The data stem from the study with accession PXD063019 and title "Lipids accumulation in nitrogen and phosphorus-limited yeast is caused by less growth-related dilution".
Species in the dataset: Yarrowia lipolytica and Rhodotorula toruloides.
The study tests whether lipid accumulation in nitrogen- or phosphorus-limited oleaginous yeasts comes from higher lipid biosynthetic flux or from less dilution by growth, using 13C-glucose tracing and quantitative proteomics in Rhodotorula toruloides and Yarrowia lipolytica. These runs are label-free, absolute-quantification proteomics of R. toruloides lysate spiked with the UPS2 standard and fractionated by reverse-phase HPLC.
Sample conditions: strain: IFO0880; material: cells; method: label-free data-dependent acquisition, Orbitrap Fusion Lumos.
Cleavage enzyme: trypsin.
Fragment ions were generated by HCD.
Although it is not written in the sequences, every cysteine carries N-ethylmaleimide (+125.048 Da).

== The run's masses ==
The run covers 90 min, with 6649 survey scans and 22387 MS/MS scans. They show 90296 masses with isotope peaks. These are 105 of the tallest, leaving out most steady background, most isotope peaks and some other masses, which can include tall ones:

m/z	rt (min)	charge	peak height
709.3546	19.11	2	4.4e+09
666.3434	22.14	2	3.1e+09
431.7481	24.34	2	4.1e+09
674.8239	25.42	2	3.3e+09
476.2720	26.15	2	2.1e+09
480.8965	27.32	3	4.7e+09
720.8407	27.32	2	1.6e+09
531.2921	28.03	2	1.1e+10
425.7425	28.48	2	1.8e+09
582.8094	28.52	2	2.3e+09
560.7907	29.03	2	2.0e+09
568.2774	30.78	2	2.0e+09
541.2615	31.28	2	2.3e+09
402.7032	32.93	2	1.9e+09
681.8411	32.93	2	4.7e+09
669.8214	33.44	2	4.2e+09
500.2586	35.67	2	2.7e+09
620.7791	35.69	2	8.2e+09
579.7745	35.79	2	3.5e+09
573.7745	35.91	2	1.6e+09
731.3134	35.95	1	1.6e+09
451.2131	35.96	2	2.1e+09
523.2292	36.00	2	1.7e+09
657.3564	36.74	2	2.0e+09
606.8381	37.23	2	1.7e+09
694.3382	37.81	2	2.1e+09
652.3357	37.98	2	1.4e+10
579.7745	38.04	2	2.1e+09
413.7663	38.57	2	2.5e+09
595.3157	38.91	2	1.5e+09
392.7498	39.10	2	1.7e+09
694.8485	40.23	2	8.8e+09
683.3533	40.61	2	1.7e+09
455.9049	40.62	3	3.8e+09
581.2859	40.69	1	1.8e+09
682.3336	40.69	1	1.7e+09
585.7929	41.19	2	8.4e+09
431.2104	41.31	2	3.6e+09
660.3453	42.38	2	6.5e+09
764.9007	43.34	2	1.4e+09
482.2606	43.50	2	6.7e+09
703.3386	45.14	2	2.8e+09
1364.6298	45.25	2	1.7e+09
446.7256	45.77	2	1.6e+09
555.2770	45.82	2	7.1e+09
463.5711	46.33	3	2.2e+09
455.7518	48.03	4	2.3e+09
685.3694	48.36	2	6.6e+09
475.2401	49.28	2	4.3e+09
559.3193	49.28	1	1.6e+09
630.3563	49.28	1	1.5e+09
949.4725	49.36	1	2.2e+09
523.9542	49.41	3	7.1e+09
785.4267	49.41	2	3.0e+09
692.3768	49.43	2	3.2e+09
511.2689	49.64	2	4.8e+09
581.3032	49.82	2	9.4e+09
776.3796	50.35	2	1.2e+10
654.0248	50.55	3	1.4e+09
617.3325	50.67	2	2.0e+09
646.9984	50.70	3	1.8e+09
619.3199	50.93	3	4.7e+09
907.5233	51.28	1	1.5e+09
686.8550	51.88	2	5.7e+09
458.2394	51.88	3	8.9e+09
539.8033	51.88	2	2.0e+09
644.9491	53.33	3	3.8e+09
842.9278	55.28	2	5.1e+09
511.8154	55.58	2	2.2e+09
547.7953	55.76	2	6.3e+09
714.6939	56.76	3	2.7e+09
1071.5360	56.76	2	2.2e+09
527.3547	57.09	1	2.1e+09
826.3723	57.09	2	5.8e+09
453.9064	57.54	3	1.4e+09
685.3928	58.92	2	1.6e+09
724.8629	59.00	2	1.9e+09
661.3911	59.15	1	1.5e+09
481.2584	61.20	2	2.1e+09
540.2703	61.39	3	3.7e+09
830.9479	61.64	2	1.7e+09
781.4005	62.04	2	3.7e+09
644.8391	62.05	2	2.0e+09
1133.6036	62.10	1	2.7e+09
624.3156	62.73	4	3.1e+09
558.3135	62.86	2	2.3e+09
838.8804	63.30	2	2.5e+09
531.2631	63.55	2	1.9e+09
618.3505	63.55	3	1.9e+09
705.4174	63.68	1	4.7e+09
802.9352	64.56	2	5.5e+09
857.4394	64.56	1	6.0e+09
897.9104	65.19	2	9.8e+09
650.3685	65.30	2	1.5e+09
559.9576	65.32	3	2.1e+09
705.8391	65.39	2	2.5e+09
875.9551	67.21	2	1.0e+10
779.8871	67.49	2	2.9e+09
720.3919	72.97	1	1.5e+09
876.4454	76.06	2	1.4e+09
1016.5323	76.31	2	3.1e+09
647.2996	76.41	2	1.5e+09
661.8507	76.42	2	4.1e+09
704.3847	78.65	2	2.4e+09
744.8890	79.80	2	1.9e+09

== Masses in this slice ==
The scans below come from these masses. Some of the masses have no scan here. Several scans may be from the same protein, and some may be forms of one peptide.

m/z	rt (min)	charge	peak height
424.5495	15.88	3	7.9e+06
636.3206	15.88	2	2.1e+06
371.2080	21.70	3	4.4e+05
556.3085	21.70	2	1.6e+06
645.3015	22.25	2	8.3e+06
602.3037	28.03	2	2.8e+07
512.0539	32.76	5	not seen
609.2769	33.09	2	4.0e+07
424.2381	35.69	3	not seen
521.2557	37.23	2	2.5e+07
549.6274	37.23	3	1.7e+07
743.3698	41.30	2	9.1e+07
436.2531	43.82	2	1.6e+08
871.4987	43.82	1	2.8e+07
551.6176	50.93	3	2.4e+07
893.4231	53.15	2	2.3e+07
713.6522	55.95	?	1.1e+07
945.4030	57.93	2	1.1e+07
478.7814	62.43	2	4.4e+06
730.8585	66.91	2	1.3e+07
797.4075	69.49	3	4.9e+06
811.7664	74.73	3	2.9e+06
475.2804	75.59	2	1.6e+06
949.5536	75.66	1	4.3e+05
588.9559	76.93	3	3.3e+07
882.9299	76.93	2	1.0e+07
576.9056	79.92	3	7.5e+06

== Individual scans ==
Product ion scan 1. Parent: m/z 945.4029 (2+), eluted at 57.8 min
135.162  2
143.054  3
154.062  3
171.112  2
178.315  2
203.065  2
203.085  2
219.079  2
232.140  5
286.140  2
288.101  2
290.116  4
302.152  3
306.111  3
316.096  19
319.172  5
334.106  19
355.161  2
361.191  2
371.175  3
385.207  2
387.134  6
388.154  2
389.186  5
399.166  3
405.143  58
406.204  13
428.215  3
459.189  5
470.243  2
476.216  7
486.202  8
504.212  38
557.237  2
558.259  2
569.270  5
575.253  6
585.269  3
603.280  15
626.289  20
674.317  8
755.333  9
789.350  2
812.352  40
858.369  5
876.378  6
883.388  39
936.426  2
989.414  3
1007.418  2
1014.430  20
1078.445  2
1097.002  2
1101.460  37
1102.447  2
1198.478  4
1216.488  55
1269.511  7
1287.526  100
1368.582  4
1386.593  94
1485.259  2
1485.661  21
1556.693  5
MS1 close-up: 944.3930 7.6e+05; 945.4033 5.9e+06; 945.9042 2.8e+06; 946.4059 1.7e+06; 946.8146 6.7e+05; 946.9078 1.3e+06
Fragment annotation:
m/z 232.140: y2
m/z 319.172: y3
m/z 406.204: y4
m/z 569.270: y5
m/z 626.289: y6
m/z 755.333: y7
m/z 812.352: y8
m/z 883.388: y9
m/z 1014.430: y10
m/z 1101.460: y11
m/z 1216.488: y12
m/z 1287.526: y13
m/z 1386.593: y14
m/z 1485.661: y15
m/z 1556.693: y16
m/z 203.065: b2
m/z 334.106: b3
m/z 405.143: b4
m/z 504.212: b5
m/z 603.280: b6
m/z 674.317: b7
m/z 789.350: b8
m/z 876.378: b9
m/z 1007.418: b10
m/z 1078.445: b11
m/z 1198.478: y12-H2O
m/z 1269.511: y13-H2O
m/z 1368.582: y14-H2O
m/z 316.096: b3-H2O
m/z 387.134: b4-H2O
m/z 486.202: b5-H2O
m/z 585.269: b6-H2O
m/z 858.369: b9-H2O
m/z 989.414: b10-H2O
m/z 306.111: a3
m/z 476.216: a5
m/z 171.112: internal AV
m/z 203.085: internal MA
m/z 219.079: internal SM
m/z 286.140: internal VAD
m/z 290.116: internal SMA
m/z 302.152: internal MAV
m/z 385.207: internal VVAD
m/z 389.186: internal SMAV
Ranking:
#1 DSMAVVADSMAGEGYSSGR (confident, 99%)
Protein: Nucleotide-sugar transporter-domain containing protein (AAT19DRAFT_15507, A0A2T0A7G2)

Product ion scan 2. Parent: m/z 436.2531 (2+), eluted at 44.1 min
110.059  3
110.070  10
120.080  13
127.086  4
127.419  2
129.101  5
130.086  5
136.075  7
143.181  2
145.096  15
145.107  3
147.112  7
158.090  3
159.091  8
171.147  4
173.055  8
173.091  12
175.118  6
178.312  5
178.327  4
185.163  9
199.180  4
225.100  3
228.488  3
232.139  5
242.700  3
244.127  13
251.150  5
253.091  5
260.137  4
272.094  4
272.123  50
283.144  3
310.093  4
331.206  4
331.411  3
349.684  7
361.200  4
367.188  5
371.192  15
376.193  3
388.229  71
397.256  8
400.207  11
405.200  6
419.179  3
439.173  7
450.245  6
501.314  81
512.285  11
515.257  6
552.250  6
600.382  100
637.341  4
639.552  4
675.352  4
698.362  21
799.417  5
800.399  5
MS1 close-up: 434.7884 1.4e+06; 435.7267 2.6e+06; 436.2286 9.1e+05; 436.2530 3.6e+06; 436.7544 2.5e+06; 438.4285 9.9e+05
Fragment annotation:
m/z 175.118: y1
m/z 232.139: y2
m/z 331.206: y3
m/z 388.229: y4
m/z 501.314: y5
m/z 600.382: y6
m/z 173.055: b2
m/z 272.123: b3
m/z 371.192: b4
m/z 158.090: y1-NH3
m/z 244.127: a3
Ranking:
#1 DGVVIGVGR (confident, 99%)
Protein: Cytosine deaminase (FGENESH: predicted gene_6.73, A0A0K3CFL8)

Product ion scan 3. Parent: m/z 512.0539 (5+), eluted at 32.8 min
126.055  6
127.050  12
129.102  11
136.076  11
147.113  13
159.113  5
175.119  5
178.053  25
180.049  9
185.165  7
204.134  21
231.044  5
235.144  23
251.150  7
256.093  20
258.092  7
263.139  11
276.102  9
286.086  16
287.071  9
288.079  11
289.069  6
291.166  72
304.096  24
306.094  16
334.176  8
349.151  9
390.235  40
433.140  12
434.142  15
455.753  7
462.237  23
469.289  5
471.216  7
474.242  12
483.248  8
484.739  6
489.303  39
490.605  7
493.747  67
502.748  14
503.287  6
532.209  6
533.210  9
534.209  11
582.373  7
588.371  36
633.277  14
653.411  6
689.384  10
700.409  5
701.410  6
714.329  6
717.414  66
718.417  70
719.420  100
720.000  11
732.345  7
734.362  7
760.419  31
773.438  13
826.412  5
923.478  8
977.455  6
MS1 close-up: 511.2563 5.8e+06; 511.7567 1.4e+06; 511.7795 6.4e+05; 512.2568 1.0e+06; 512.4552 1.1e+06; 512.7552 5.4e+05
Fragment annotation: -
Ranking: unassigned

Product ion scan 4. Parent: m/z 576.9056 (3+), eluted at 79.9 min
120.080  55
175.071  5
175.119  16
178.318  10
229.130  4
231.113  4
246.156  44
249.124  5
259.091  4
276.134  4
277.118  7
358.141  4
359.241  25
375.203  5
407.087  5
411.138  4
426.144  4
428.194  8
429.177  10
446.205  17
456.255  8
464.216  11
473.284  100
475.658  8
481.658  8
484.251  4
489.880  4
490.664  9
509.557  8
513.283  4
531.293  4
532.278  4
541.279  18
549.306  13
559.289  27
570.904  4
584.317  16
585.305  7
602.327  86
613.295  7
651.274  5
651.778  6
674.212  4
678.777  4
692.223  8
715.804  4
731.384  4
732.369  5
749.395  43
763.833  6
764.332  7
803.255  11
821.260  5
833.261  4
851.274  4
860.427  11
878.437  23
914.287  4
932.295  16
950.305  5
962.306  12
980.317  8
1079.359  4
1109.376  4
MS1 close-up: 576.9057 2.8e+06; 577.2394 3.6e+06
Fragment annotation:
m/z 175.119: y1
m/z 246.156: y2
m/z 359.241: y3
m/z 602.327: y5
m/z 229.130: y2-NH3
m/z 456.255: y4-H2O
m/z 584.317: y5-H2O
m/z 585.305: y5-NH3
m/z 1109.376: b10-H2O
m/z 570.904: parent-H2O+++
Ranking:
#1 WGSNGEDDLEQDIAR with an aluminium ion in place of three protons (+23.958 Da); the site is not settled (possible, 40%)
#2 something unlisted (possible, 60%)
Protein: a variant or close relative of BY PROTMAP: gi|472585147|gb|EMS22713.1| protein of gelsolin famlily [Rhodosporidium toruloides NP11] gi|647400088|emb|CDR45193.1| RHTO0S10e06546g1_1 [Rhodosporidium toruloides] (FGENESH: predicted gene_6.133, A0A0K3CFR5), if the peptide is right

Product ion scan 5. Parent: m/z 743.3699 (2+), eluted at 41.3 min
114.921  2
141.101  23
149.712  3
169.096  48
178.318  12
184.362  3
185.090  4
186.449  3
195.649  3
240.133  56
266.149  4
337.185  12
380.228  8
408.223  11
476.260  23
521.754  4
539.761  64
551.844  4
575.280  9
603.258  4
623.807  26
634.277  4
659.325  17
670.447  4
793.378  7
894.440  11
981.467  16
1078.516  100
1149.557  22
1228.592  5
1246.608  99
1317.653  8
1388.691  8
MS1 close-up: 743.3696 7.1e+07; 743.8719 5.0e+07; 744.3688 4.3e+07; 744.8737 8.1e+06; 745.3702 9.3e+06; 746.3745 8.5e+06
Fragment annotation:
m/z 476.260: y4
m/z 793.378: y7
m/z 894.440: y8
m/z 981.467: y9
m/z 1078.516: y10
m/z 539.761: y10++
m/z 1149.557: y11
m/z 575.280: y11++
m/z 1246.608: y12
m/z 623.807: y12++
m/z 1317.653: y13
m/z 659.325: y13++
m/z 1388.691: y14
m/z 169.096: b2
m/z 240.133: b3
m/z 337.185: b4
m/z 408.223: b5
m/z 1228.592: y12-H2O
m/z 141.101: a2
m/z 380.228: a5
m/z 185.090: internal PS
m/z 266.149: internal PAP
m/z 603.258: internal PSTTTD
Ranking:
#1 PAAPAPSTTTDFGPR (confident, 99%)
Protein: BY PROTMAP: gi|472585147|gb|EMS22713.1| protein of gelsolin famlily [Rhodosporidium toruloides NP11] gi|647400088|emb|CDR45193.1| RHTO0S10e06546g1_1 [Rhodosporidium toruloides] (FGENESH: predicted gene_6.133, A0A0K3CFR5)

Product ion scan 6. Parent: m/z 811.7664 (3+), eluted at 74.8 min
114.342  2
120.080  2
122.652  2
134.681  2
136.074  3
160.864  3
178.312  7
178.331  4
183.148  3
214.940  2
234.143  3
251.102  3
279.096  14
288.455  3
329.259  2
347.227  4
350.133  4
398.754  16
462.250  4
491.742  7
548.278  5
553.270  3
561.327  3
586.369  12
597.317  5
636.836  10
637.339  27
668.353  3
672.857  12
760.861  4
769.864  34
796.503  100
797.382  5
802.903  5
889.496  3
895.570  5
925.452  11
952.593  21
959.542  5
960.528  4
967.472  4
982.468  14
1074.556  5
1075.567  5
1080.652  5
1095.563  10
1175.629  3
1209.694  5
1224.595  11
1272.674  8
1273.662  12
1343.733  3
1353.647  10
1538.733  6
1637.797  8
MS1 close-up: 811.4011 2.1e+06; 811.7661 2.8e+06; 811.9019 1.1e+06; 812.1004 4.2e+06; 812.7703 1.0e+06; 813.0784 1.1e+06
Fragment annotation:
m/z 586.369: y6
m/z 796.503: y8
m/z 398.754: y8++
m/z 895.570: y9
m/z 952.593: y10
m/z 1080.652: y11
m/z 1209.694: y12
m/z 597.317: b5
m/z 668.353: b6
m/z 797.382: b7
m/z 925.452: b8
m/z 982.468: b9
m/z 491.742: b9++
m/z 1095.563: b10
m/z 548.278: b10++
m/z 1224.595: b11
m/z 1353.647: b12
m/z 1538.733: b14
m/z 769.864: b14++
m/z 1637.797: b15
m/z 760.861: b14-H2O++
m/z 120.080: Imm-F
Ranking:
#1 HAIFQAEQGLEEQGVPIGAALVR (confident, 99%)
Protein: Cytosine deaminase (FGENESH: predicted gene_6.73, A0A0K3CFL8)

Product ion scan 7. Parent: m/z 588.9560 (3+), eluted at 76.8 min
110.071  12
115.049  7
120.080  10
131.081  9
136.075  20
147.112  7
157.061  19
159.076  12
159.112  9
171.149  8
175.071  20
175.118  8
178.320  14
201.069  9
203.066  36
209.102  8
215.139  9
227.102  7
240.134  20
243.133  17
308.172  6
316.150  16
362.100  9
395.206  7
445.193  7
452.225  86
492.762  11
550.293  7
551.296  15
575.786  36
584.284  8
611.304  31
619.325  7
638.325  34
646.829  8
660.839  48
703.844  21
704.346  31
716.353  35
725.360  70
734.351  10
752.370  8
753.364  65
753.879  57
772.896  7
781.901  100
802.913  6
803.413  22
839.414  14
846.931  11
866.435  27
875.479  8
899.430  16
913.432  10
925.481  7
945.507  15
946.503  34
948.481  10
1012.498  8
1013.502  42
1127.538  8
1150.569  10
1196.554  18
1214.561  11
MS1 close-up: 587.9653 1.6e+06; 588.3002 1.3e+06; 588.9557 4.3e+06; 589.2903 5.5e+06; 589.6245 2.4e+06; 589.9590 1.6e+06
Fragment annotation:
m/z 175.118: y1
m/z 395.206: y3
m/z 452.225: y4
m/z 551.296: y5
m/z 638.325: y6
m/z 753.364: y7
m/z 866.435: y8
m/z 1013.502: y9
m/z 1150.569: y10
m/z 575.786: y10++
m/z 611.304: y11++
m/z 660.839: y12++
m/z 725.360: y13++
m/z 781.901: y14++
m/z 839.414: y15++
m/z 203.066: b2
m/z 316.150: b3
m/z 445.193: b4
m/z 899.430: b8
m/z 1012.498: b9
m/z 1127.538: b10
m/z 1214.561: b11
m/z 716.353: y13-H2O++
m/z 772.896: y14-H2O++
m/z 734.351: b7-H2O
m/z 1196.554: b11-H2O
m/z 175.071: a2
m/z 115.049: internal GG
m/z 209.102: internal AH
m/z 215.139: internal LE-CO
m/z 243.133: internal LE
m/z 308.172: internal VAH
m/z 110.071: Imm-H
m/z 120.080: Imm-F
m/z 136.075: Imm-Y
Ranking:
#1 SDLEVAHFLDSVGGYR (confident, 99%)
Protein: RHTO0S06e07822g1_1 (RHTO0S_06e07822g, A0A061B4H1)

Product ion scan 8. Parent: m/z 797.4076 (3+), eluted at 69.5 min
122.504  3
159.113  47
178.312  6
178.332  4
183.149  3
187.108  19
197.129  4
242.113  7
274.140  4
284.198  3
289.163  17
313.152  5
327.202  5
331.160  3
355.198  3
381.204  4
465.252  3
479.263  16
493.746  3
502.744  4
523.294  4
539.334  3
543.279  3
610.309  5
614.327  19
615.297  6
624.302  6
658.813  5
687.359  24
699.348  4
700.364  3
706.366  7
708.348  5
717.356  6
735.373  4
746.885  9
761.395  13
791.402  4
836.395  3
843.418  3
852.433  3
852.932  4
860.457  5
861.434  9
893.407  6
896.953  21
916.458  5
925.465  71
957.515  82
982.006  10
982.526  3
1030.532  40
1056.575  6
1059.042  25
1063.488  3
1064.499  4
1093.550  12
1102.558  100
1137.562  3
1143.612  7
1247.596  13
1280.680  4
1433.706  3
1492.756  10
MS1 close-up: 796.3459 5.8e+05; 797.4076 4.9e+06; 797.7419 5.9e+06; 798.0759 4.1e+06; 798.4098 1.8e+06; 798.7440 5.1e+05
Fragment annotation:
m/z 289.163: y2
m/z 614.327: y5
m/z 761.395: y6
m/z 381.204: y6++
m/z 860.457: y7
m/z 957.515: y8
m/z 479.263: y8++
m/z 1056.575: y9
m/z 1143.612: y10
m/z 1280.680: y11
m/z 1492.756: y13
m/z 746.885: y13++
m/z 861.434: y15++
m/z 896.953: y16++
m/z 925.465: y17++
m/z 982.006: y18++
m/z 1030.532: y19++
m/z 1059.042: y20++
m/z 706.366: y20+++
m/z 1102.558: y21++
m/z 735.373: y21+++
m/z 187.108: b2
m/z 274.140: b3
m/z 331.160: b4
m/z 1247.596: b13
m/z 624.302: b13++
m/z 1433.706: b15
m/z 717.356: b15++
m/z 852.433: y15-H2O++
m/z 916.458: y17-H2O++
m/z 1093.550: y21-H2O++
m/z 313.152: b4-H2O
m/z 523.294: b6-H2O
m/z 615.297: b13-H2O++
m/z 658.813: b14-H2O++
m/z 708.348: b15-H2O++
m/z 159.113: a2
m/z 791.402: parent-H2O+++
m/z 197.129: internal VP
m/z 242.113: internal SGP
m/z 355.198: internal SGPL
m/z 852.932: y15-H2O++ M+1
Ranking:
#1 SVSGPLGAQTPDHSVPVFPLDNR (confident, 99%)
Protein: Nucleotide-sugar transporter-domain containing protein (AAT19DRAFT_15507, A0A2T0A7G2)

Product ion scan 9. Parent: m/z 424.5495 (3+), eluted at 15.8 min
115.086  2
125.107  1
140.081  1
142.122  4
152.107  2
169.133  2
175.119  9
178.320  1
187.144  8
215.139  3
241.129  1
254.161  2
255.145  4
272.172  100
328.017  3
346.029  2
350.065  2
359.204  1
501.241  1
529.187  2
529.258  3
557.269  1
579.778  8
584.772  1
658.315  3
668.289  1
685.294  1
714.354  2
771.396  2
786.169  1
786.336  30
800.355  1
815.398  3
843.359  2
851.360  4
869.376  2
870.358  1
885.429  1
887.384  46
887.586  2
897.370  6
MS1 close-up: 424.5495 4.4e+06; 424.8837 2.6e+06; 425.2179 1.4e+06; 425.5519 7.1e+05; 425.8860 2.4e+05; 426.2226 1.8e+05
Fragment annotation:
m/z 175.119: y1
m/z 272.172: y2
m/z 501.241: y4
m/z 800.355: y7
m/z 529.258: y9++
m/z 579.778: y10++
m/z 215.139: b2
m/z 771.396: b7
m/z 254.161: y2-H2O
m/z 255.145: y2-NH3
m/z 685.294: y6-H2O
m/z 187.144: a2
m/z 359.204: internal TTR
m/z 529.187: internal PSDND
Ranking:
#1 LTTRPSDNDPR (confident, 99%)
Protein: BY PROTMAP: gi|472585147|gb|EMS22713.1| protein of gelsolin famlily [Rhodosporidium toruloides NP11] gi|647400088|emb|CDR45193.1| RHTO0S10e06546g1_1 [Rhodosporidium toruloides] (FGENESH: predicted gene_6.133, A0A0K3CFR5)

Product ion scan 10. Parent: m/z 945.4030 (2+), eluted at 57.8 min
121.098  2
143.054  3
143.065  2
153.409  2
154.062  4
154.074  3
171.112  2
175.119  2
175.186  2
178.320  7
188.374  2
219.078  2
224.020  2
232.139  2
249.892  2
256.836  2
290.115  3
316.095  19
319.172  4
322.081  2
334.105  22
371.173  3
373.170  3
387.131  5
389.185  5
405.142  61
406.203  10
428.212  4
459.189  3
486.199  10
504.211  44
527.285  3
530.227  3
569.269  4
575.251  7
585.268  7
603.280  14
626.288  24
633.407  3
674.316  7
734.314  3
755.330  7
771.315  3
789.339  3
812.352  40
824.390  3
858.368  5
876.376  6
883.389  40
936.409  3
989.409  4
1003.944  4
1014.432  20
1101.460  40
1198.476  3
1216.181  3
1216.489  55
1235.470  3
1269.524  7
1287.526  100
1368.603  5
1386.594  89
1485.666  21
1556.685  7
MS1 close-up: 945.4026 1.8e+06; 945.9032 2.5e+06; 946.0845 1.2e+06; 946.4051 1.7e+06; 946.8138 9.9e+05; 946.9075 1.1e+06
The same precursor as scan 1 and at about the same time. Shared peaks include that scan's y9, y10, y11, y12, y13, y14, y15 and y16.
Fragment annotation:
m/z 175.119: y1
m/z 232.139: y2
m/z 319.172: y3
m/z 406.203: y4
m/z 569.269: y5
m/z 626.288: y6
m/z 755.330: y7
m/z 812.352: y8
m/z 883.389: y9
m/z 1014.432: y10
m/z 1101.460: y11
m/z 1216.489: y12
m/z 1287.526: y13
m/z 1386.594: y14
m/z 1485.666: y15
m/z 1556.685: y16
m/z 334.105: b3
m/z 405.142: b4
m/z 504.211: b5
m/z 603.280: b6
m/z 674.316: b7
m/z 789.339: b8
m/z 876.376: b9
m/z 1198.476: y12-H2O
m/z 1269.524: y13-H2O
m/z 316.095: b3-H2O
m/z 387.131: b4-H2O
m/z 486.199: b5-H2O
m/z 585.268: b6-H2O
m/z 858.368: b9-H2O
m/z 989.409: b10-H2O
m/z 171.112: internal AV
m/z 219.078: internal SM
m/z 290.115: internal SMA
m/z 373.170: internal VADS
m/z 389.185: internal SMAV
Ranking:
#1 DSMAVVADSMAGEGYSSGR (confident, 99%)
Protein: Nucleotide-sugar transporter-domain containing protein (AAT19DRAFT_15507, A0A2T0A7G2)

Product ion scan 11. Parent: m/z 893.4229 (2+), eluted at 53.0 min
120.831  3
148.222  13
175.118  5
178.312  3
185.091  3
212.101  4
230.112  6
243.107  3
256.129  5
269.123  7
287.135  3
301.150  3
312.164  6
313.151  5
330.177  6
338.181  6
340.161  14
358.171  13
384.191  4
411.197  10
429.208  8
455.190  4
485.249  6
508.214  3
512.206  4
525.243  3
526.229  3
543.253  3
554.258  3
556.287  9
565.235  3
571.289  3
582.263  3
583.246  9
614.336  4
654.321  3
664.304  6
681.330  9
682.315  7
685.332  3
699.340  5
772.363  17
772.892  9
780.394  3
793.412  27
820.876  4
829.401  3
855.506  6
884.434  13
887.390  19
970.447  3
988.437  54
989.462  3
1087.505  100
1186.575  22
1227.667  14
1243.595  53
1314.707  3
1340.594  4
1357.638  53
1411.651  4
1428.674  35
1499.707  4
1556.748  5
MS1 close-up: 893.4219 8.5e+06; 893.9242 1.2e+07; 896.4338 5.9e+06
Fragment annotation:
m/z 175.118: y1
m/z 338.181: y2
m/z 485.249: y3
m/z 556.287: y4
m/z 685.332: y5
m/z 772.363: y6
m/z 887.390: y7
m/z 988.437: y8
m/z 1087.505: y9
m/z 1186.575: y10
m/z 1243.595: y11
m/z 1357.638: y12
m/z 1428.674: y13
m/z 1499.707: y14
m/z 1556.748: y15
m/z 829.401: y16++
m/z 230.112: b3
m/z 287.135: b4
m/z 358.171: b5
m/z 429.208: b6
m/z 543.253: b7
m/z 699.340: b9
m/z 1340.594: y12-NH3
m/z 1411.651: y13-NH3
m/z 820.876: y16-NH3++
m/z 212.101: b3-H2O
m/z 269.123: b4-H2O
m/z 340.161: b5-H2O
m/z 411.197: b6-H2O
m/z 525.243: b7-H2O
m/z 526.229: b7-NH3
m/z 582.263: b8-H2O
m/z 583.246: b8-NH3
m/z 681.330: b9-H2O
m/z 682.315: b9-NH3
m/z 780.394: b10-H2O
m/z 330.177: a5
m/z 243.107: internal ANG
m/z 301.150: internal ATGA
Ranking:
#1 GATGAANGVVTDSEAFYR (confident, 99%)
Protein: RHTO0S06e07822g1_1 (RHTO0S_06e07822g, A0A061B4H1)

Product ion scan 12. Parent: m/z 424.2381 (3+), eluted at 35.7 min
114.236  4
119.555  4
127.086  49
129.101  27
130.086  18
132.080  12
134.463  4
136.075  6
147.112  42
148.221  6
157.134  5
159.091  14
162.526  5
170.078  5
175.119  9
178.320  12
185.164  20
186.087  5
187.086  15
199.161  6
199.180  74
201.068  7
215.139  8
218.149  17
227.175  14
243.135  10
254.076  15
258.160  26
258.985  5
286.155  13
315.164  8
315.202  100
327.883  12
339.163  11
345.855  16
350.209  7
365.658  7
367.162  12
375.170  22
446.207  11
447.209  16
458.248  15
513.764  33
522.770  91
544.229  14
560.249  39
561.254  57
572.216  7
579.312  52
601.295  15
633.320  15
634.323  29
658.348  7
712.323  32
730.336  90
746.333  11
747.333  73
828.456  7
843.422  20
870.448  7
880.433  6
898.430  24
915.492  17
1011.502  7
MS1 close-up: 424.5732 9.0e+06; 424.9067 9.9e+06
Fragment annotation:
m/z 147.112: y1
m/z 218.149: y2
m/z 315.202: y3
m/z 350.209: y6++
m/z 828.456: y7
m/z 915.492: y8
m/z 458.248: y8++
m/z 522.770: y9++
m/z 579.312: y10++
m/z 227.175: b2
m/z 129.101: y1-H2O
m/z 130.086: y1-NH3
m/z 513.764: y9-H2O++
m/z 199.180: a2
Ranking:
#1 LIESELRDPAK (confident, 99%)
Protein: BY PROTMAP: gi|342321575|gb|EGU13508.1| Thioredoxin-like protein 5 [Rhodotorula glutinis ATCC 204091] (FGENESH: predicted gene_8.179, A0A0K3CHP2)

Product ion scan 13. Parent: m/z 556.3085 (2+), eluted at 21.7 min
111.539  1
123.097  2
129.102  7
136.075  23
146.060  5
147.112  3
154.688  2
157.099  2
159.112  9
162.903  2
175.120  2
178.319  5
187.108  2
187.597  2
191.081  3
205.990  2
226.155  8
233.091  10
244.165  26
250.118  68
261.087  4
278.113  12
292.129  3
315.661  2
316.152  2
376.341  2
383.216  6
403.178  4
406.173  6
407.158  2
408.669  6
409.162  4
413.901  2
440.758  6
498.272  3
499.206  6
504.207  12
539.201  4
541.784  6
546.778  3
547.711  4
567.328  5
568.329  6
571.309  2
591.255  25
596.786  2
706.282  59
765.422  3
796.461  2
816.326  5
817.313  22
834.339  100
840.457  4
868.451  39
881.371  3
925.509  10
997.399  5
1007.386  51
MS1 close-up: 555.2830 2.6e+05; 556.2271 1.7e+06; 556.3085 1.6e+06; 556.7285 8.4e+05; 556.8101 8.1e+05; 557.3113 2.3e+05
Fragment annotation:
m/z 147.112: y1
m/z 244.165: y2
m/z 796.461: y7
m/z 925.509: y8
m/z 187.108: b2
m/z 316.152: b3
m/z 868.451: b8
m/z 129.102: y1-H2O
m/z 226.155: y2-H2O
m/z 159.112: a2
m/z 840.457: a8
Ranking:
#1 SVEVRPAEPK (confident, 98%)
Protein: BY PROTMAP: gi|472585147|gb|EMS22713.1| protein of gelsolin famlily [Rhodosporidium toruloides NP11] gi|647400088|emb|CDR45193.1| RHTO0S10e06546g1_1 [Rhodosporidium toruloides] (FGENESH: predicted gene_6.133, A0A0K3CFR5)

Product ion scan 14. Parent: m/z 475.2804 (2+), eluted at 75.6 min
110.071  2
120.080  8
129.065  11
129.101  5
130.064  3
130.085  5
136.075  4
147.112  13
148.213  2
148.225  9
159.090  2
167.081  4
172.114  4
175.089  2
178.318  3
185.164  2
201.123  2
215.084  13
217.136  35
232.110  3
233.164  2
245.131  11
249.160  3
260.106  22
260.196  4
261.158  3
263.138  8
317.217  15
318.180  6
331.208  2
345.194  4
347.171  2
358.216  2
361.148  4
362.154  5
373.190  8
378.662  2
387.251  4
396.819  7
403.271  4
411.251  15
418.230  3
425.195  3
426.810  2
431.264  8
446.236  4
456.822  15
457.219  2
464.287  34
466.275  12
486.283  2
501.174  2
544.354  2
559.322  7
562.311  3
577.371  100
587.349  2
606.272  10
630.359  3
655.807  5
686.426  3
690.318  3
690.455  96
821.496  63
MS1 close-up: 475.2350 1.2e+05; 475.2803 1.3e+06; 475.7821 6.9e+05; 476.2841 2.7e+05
Fragment annotation:
m/z 147.112: y1
m/z 260.196: y2
m/z 317.217: y3
m/z 464.287: y4
m/z 577.371: y5
m/z 690.455: y6
m/z 821.496: y7
m/z 411.251: y7++
m/z 129.065: b2
m/z 260.106: b3
m/z 373.190: b4
m/z 129.101: y1-H2O
m/z 130.085: y1-NH3
m/z 232.110: a3
m/z 345.194: a4
m/z 466.275: parent-H2O++
m/z 217.136: internal MI-CO
m/z 233.164: internal LF-CO
m/z 245.131: internal MI
m/z 261.158: internal LF
m/z 318.180: internal LFG
m/z 358.216: internal MIL
m/z 431.264: internal ILFG
m/z 120.080: Imm-F
Ranking:
#1 GAMILFGIK (confident, 99%)
Protein: Cytosine deaminase (FGENESH: predicted gene_6.73, A0A0K3CFL8)

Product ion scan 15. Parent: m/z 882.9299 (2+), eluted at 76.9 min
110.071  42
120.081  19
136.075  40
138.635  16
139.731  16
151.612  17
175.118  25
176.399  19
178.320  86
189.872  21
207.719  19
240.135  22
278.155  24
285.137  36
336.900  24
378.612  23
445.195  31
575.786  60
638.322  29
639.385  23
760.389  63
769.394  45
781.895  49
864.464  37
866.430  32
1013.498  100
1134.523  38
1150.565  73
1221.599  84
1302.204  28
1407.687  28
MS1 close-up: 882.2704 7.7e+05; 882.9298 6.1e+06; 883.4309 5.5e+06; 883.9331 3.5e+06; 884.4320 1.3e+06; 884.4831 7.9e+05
The same neutral mass as scan 7, at another charge and at about the same time. The peaks in common include scan 7's b4, y1, y6, y8, y9, y10, y10++ and y14++.
Fragment annotation:
m/z 175.118: y1
m/z 638.322: y6
m/z 866.430: y8
m/z 1013.498: y9
m/z 1150.565: y10
m/z 575.786: y10++
m/z 1221.599: y11
m/z 781.895: y14++
m/z 445.195: b4
m/z 110.071: Imm-H
m/z 120.081: Imm-F
m/z 136.075: Imm-Y
Ranking:
#1 SDLEVAHFLDSVGGYR (confident, 99%)
Protein: RHTO0S06e07822g1_1 (RHTO0S_06e07822g, A0A061B4H1)

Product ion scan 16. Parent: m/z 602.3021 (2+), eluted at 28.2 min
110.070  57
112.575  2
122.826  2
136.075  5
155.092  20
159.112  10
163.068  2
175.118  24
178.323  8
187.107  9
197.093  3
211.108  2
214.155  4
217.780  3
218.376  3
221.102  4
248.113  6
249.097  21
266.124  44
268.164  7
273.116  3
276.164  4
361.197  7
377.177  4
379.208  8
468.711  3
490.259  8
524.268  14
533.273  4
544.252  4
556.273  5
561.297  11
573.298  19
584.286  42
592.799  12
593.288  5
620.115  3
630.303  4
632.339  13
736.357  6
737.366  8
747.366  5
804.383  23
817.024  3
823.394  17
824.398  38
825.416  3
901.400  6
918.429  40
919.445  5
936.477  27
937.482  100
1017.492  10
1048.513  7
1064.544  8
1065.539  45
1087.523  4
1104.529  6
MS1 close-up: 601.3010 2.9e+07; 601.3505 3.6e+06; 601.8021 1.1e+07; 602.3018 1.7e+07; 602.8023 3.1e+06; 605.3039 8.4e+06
Fragment annotation:
m/z 175.118: y1
m/z 490.259: y4
m/z 561.297: y5
m/z 632.339: y6
m/z 747.366: y7
m/z 804.383: y8
m/z 918.429: y9
m/z 1017.492: y10
m/z 1104.529: y11
m/z 187.107: b2
m/z 901.400: y9-NH3
m/z 544.252: y11-NH3++
m/z 268.164: b3-H2O
m/z 159.112: a2
m/z 593.288: parent-H2O++
Ranking:
#1 VSVNGDAASVER (confident, 99%)
Protein: Nucleotide-sugar transporter-domain containing protein (AAT19DRAFT_15507, A0A2T0A7G2)
Apparently also in the isolation window: HQLSYPVSDR [z=2] - b2 266.124, y3 377.177, b3 379.208, y5 573.298, y6 736.357, y7 823.394, y8 936.477

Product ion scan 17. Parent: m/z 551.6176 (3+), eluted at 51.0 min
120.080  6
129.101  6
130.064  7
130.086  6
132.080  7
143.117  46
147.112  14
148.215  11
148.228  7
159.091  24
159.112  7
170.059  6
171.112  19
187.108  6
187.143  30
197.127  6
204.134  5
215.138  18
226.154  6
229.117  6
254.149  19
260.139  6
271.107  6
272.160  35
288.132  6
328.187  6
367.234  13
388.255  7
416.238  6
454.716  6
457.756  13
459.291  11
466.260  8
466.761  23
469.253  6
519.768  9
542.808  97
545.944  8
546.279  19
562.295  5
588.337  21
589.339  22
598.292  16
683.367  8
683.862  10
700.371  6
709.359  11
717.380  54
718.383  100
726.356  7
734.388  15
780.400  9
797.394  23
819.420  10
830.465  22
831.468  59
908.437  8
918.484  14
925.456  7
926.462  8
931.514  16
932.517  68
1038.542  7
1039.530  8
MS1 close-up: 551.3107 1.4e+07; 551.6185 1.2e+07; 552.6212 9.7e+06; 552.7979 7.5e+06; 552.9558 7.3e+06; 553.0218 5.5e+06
Fragment annotation:
m/z 147.112: y1
m/z 204.134: y2
m/z 469.253: y5
m/z 598.292: y6
m/z 726.356: y7
m/z 797.394: y8
m/z 925.456: y9
m/z 1038.542: y10
m/z 519.768: y10++
m/z 683.367: y13++
m/z 288.132: b2
m/z 129.101: y1-H2O
m/z 130.086: y1-NH3
m/z 187.108: y2-NH3
m/z 908.437: y9-NH3
m/z 454.716: y9-NH3++
m/z 260.139: a2
m/z 545.944: parent-NH3+++
m/z 159.091: Imm-W
m/z 926.462: y9 M+1
Ranking:
#1 WTDLVLQAQEGHAGK (confident, 99%)
Protein: Proteophosphoglycan ppg4 (FGENESH: predicted gene_14.109, A0A0K3CNX5)
Apparently also in the isolation window: GLTLEEAGAIK [z=2] - b2 171.112, b3 272.160, y4 388.255, y5 459.291, y6 588.337, y7 717.380, y8 830.465, y9 931.514

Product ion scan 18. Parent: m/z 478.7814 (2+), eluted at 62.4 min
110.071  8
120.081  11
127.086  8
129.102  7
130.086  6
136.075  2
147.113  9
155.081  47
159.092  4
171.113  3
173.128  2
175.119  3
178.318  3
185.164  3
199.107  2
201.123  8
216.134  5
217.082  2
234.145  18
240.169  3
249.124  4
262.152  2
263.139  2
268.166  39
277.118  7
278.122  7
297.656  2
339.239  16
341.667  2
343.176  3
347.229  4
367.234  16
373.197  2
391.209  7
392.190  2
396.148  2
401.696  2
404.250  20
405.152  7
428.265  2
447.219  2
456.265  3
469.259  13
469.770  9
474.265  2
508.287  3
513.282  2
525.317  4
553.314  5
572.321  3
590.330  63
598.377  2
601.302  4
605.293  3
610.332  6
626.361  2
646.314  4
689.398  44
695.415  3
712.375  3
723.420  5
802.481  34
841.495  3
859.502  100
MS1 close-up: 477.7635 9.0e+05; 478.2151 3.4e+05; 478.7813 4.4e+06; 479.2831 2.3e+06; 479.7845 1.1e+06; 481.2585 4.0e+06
Fragment annotation: -
Ranking: unknown

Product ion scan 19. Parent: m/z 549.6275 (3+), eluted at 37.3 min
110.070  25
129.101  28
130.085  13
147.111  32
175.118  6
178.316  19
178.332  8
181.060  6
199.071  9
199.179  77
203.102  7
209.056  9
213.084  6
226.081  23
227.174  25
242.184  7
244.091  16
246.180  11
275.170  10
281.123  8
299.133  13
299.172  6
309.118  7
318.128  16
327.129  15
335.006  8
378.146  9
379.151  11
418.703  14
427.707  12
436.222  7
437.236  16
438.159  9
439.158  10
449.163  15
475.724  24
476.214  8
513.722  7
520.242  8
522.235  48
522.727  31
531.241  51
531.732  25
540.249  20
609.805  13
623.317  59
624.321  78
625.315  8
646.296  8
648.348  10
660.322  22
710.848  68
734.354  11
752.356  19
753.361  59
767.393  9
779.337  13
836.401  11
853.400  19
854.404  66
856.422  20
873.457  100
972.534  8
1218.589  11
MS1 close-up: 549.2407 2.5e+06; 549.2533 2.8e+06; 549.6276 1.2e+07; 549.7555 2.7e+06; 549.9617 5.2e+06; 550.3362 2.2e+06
Fragment annotation:
m/z 147.111: y1
m/z 275.170: y2
m/z 648.348: y5
m/z 873.457: y7
m/z 437.236: y7++
m/z 972.534: y8
m/z 1218.589: y10
m/z 609.805: y10++
m/z 660.322: y11++
m/z 710.848: y12++
m/z 767.393: y13++
m/z 227.174: b2
m/z 129.101: y1-H2O
m/z 130.085: y1-NH3
m/z 856.422: y7-NH3
m/z 199.179: a2
m/z 318.128: internal TTD
m/z 110.070: Imm-H
Ranking:
#1 LITTDMVPQHVHQK (confident, 99%)
Protein: Proteophosphoglycan ppg4 (FGENESH: predicted gene_14.109, A0A0K3CNX5)

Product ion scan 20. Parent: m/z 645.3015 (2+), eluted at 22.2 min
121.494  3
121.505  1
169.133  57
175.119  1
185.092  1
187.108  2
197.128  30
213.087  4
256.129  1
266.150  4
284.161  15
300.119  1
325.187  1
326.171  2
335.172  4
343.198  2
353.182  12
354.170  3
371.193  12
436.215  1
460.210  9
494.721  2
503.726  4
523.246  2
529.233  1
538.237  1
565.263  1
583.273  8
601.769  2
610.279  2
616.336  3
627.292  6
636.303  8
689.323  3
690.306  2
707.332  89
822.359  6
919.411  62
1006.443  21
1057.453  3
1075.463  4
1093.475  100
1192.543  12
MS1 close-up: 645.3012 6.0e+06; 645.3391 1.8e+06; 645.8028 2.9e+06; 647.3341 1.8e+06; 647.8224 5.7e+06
Fragment annotation: -
Ranking: unidentified

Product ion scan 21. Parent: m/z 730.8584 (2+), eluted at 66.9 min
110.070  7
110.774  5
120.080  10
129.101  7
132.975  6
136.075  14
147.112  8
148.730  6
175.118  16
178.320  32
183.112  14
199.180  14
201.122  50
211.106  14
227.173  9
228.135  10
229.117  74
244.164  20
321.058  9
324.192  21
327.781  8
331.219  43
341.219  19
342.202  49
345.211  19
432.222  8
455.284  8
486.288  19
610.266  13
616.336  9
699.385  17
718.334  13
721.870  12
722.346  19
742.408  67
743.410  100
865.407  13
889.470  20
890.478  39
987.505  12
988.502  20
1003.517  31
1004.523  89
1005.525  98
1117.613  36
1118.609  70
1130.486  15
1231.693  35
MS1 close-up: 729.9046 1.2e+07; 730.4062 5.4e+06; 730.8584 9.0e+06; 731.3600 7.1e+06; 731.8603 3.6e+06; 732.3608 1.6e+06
Fragment annotation: -
Ranking: none found
A peptide near this m/z would explain some peaks: EVLLNFPQATTPK [z=2] - y1 147.112, b2 229.117, y2 244.164, b3 342.202, y3 345.211, b4 455.284, y7 742.408, y9 1003.517

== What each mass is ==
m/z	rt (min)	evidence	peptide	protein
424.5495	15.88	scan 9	LTTRPSDNDPR	BY PROTMAP: gi|472585147|gb|EMS22713.1| protein of gelsolin famlily [Rhodosporidium toruloides NP11] gi|647400088|emb|CDR45193.1| RHTO0S10e06546g1_1 [Rhodosporidium toruloides] (A0A0K3CFR5)
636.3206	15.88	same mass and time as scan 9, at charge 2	LTTRPSDNDPR	BY PROTMAP: gi|472585147|gb|EMS22713.1| protein of gelsolin famlily [Rhodosporidium toruloides NP11] gi|647400088|emb|CDR45193.1| RHTO0S10e06546g1_1 [Rhodosporidium toruloides] (A0A0K3CFR5)
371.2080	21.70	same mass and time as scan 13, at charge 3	SVEVRPAEPK	BY PROTMAP: gi|472585147|gb|EMS22713.1| protein of gelsolin famlily [Rhodosporidium toruloides NP11] gi|647400088|emb|CDR45193.1| RHTO0S10e06546g1_1 [Rhodosporidium toruloides] (A0A0K3CFR5)
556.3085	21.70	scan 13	SVEVRPAEPK	BY PROTMAP: gi|472585147|gb|EMS22713.1| protein of gelsolin famlily [Rhodosporidium toruloides NP11] gi|647400088|emb|CDR45193.1| RHTO0S10e06546g1_1 [Rhodosporidium toruloides] (A0A0K3CFR5)
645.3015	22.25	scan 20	no label	-
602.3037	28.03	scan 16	VSVNGDAASVER	Nucleotide-sugar transporter-domain containing protein (A0A2T0A7G2)
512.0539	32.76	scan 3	no label	-
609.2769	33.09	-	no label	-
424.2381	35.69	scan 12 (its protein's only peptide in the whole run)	LIESELRDPAK	BY PROTMAP: gi|342321575|gb|EGU13508.1| Thioredoxin-like protein 5 [Rhodotorula glutinis ATCC 204091] (A0A0K3CHP2) (rests on one peptide)
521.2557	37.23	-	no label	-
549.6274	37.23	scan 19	LITTDMVPQHVHQK	Proteophosphoglycan ppg4 (A0A0K3CNX5)
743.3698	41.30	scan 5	PAAPAPSTTTDFGPR	BY PROTMAP: gi|472585147|gb|EMS22713.1| protein of gelsolin famlily [Rhodosporidium toruloides NP11] gi|647400088|emb|CDR45193.1| RHTO0S10e06546g1_1 [Rhodosporidium toruloides] (A0A0K3CFR5)
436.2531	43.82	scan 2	DGVVIGVGR	Cytosine deaminase (A0A0K3CFL8)
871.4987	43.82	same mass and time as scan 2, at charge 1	DGVVIGVGR	Cytosine deaminase (A0A0K3CFL8)
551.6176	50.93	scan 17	WTDLVLQAQEGHAGK	Proteophosphoglycan ppg4 (A0A0K3CNX5)
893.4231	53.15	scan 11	GATGAANGVVTDSEAFYR	RHTO0S06e07822g1_1 (A0A061B4H1)
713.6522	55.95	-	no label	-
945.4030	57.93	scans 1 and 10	DSMAVVADSMAGEGYSSGR	Nucleotide-sugar transporter-domain containing protein (A0A2T0A7G2)
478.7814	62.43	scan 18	no label	-
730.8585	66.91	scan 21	no label	-
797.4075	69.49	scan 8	SVSGPLGAQTPDHSVPVFPLDNR	Nucleotide-sugar transporter-domain containing protein (A0A2T0A7G2)
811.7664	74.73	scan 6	HAIFQAEQGLEEQGVPIGAALVR	Cytosine deaminase (A0A0K3CFL8)
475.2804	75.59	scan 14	GAMILFGIK	Cytosine deaminase (A0A0K3CFL8)
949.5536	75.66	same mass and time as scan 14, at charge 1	GAMILFGIK	Cytosine deaminase (A0A0K3CFL8)
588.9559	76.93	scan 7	SDLEVAHFLDSVGGYR	RHTO0S06e07822g1_1 (A0A061B4H1)
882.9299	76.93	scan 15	SDLEVAHFLDSVGGYR	RHTO0S06e07822g1_1 (A0A061B4H1)
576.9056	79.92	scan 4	WGSNGEDDLEQDIAR, carrying an aluminium ion in place of three protons (+23.958 Da) at an undetermined site (only a guess)	a variant or close relative of BY PROTMAP: gi|472585147|gb|EMS22713.1| protein of gelsolin famlily [Rhodosporidium toruloides NP11] gi|647400088|emb|CDR45193.1| RHTO0S10e06546g1_1 [Rhodosporidium toruloides] (A0A0K3CFR5), if the peptide is right

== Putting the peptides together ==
- Scans 1, 8, 10 and 16: 3 peptides of Nucleotide-sugar transporter-domain containing protein (AAT19DRAFT_15507, A0A2T0A7G2). These scans cover residues 94-105, 443-465 and 533-551 of its 573 residues.
- Scans 2, 6 and 14: 3 peptides of Cytosine deaminase (FGENESH: predicted gene_6.73, A0A0K3CFL8). These scans cover residues 26-48, 50-58 and 101-109 of its 165 residues.
- Scans 5, 9 and 13: 3 peptides of BY PROTMAP: gi|472585147|gb|EMS22713.1| protein of gelsolin famlily [Rhodosporidium toruloides NP11] gi|647400088|emb|CDR45193.1| RHTO0S10e06546g1_1 [Rhodosporidium toruloides] (FGENESH: predicted gene_6.133, A0A0K3CFR5). These scans cover residues 106-116, 284-298 and 625-634 of its 1070 residues. Scan 4 may belong here too.
- Scans 7, 11 and 15: 2 peptides of RHTO0S06e07822g1_1 (RHTO0S_06e07822g, A0A061B4H1). These scans cover residues 96-111 and 279-296 of its 302 residues.
- Scans 17 and 19: 2 peptides of Proteophosphoglycan ppg4 (FGENESH: predicted gene_14.109, A0A0K3CNX5). These scans cover residues 653-667 and 952-965 of its 1054 residues.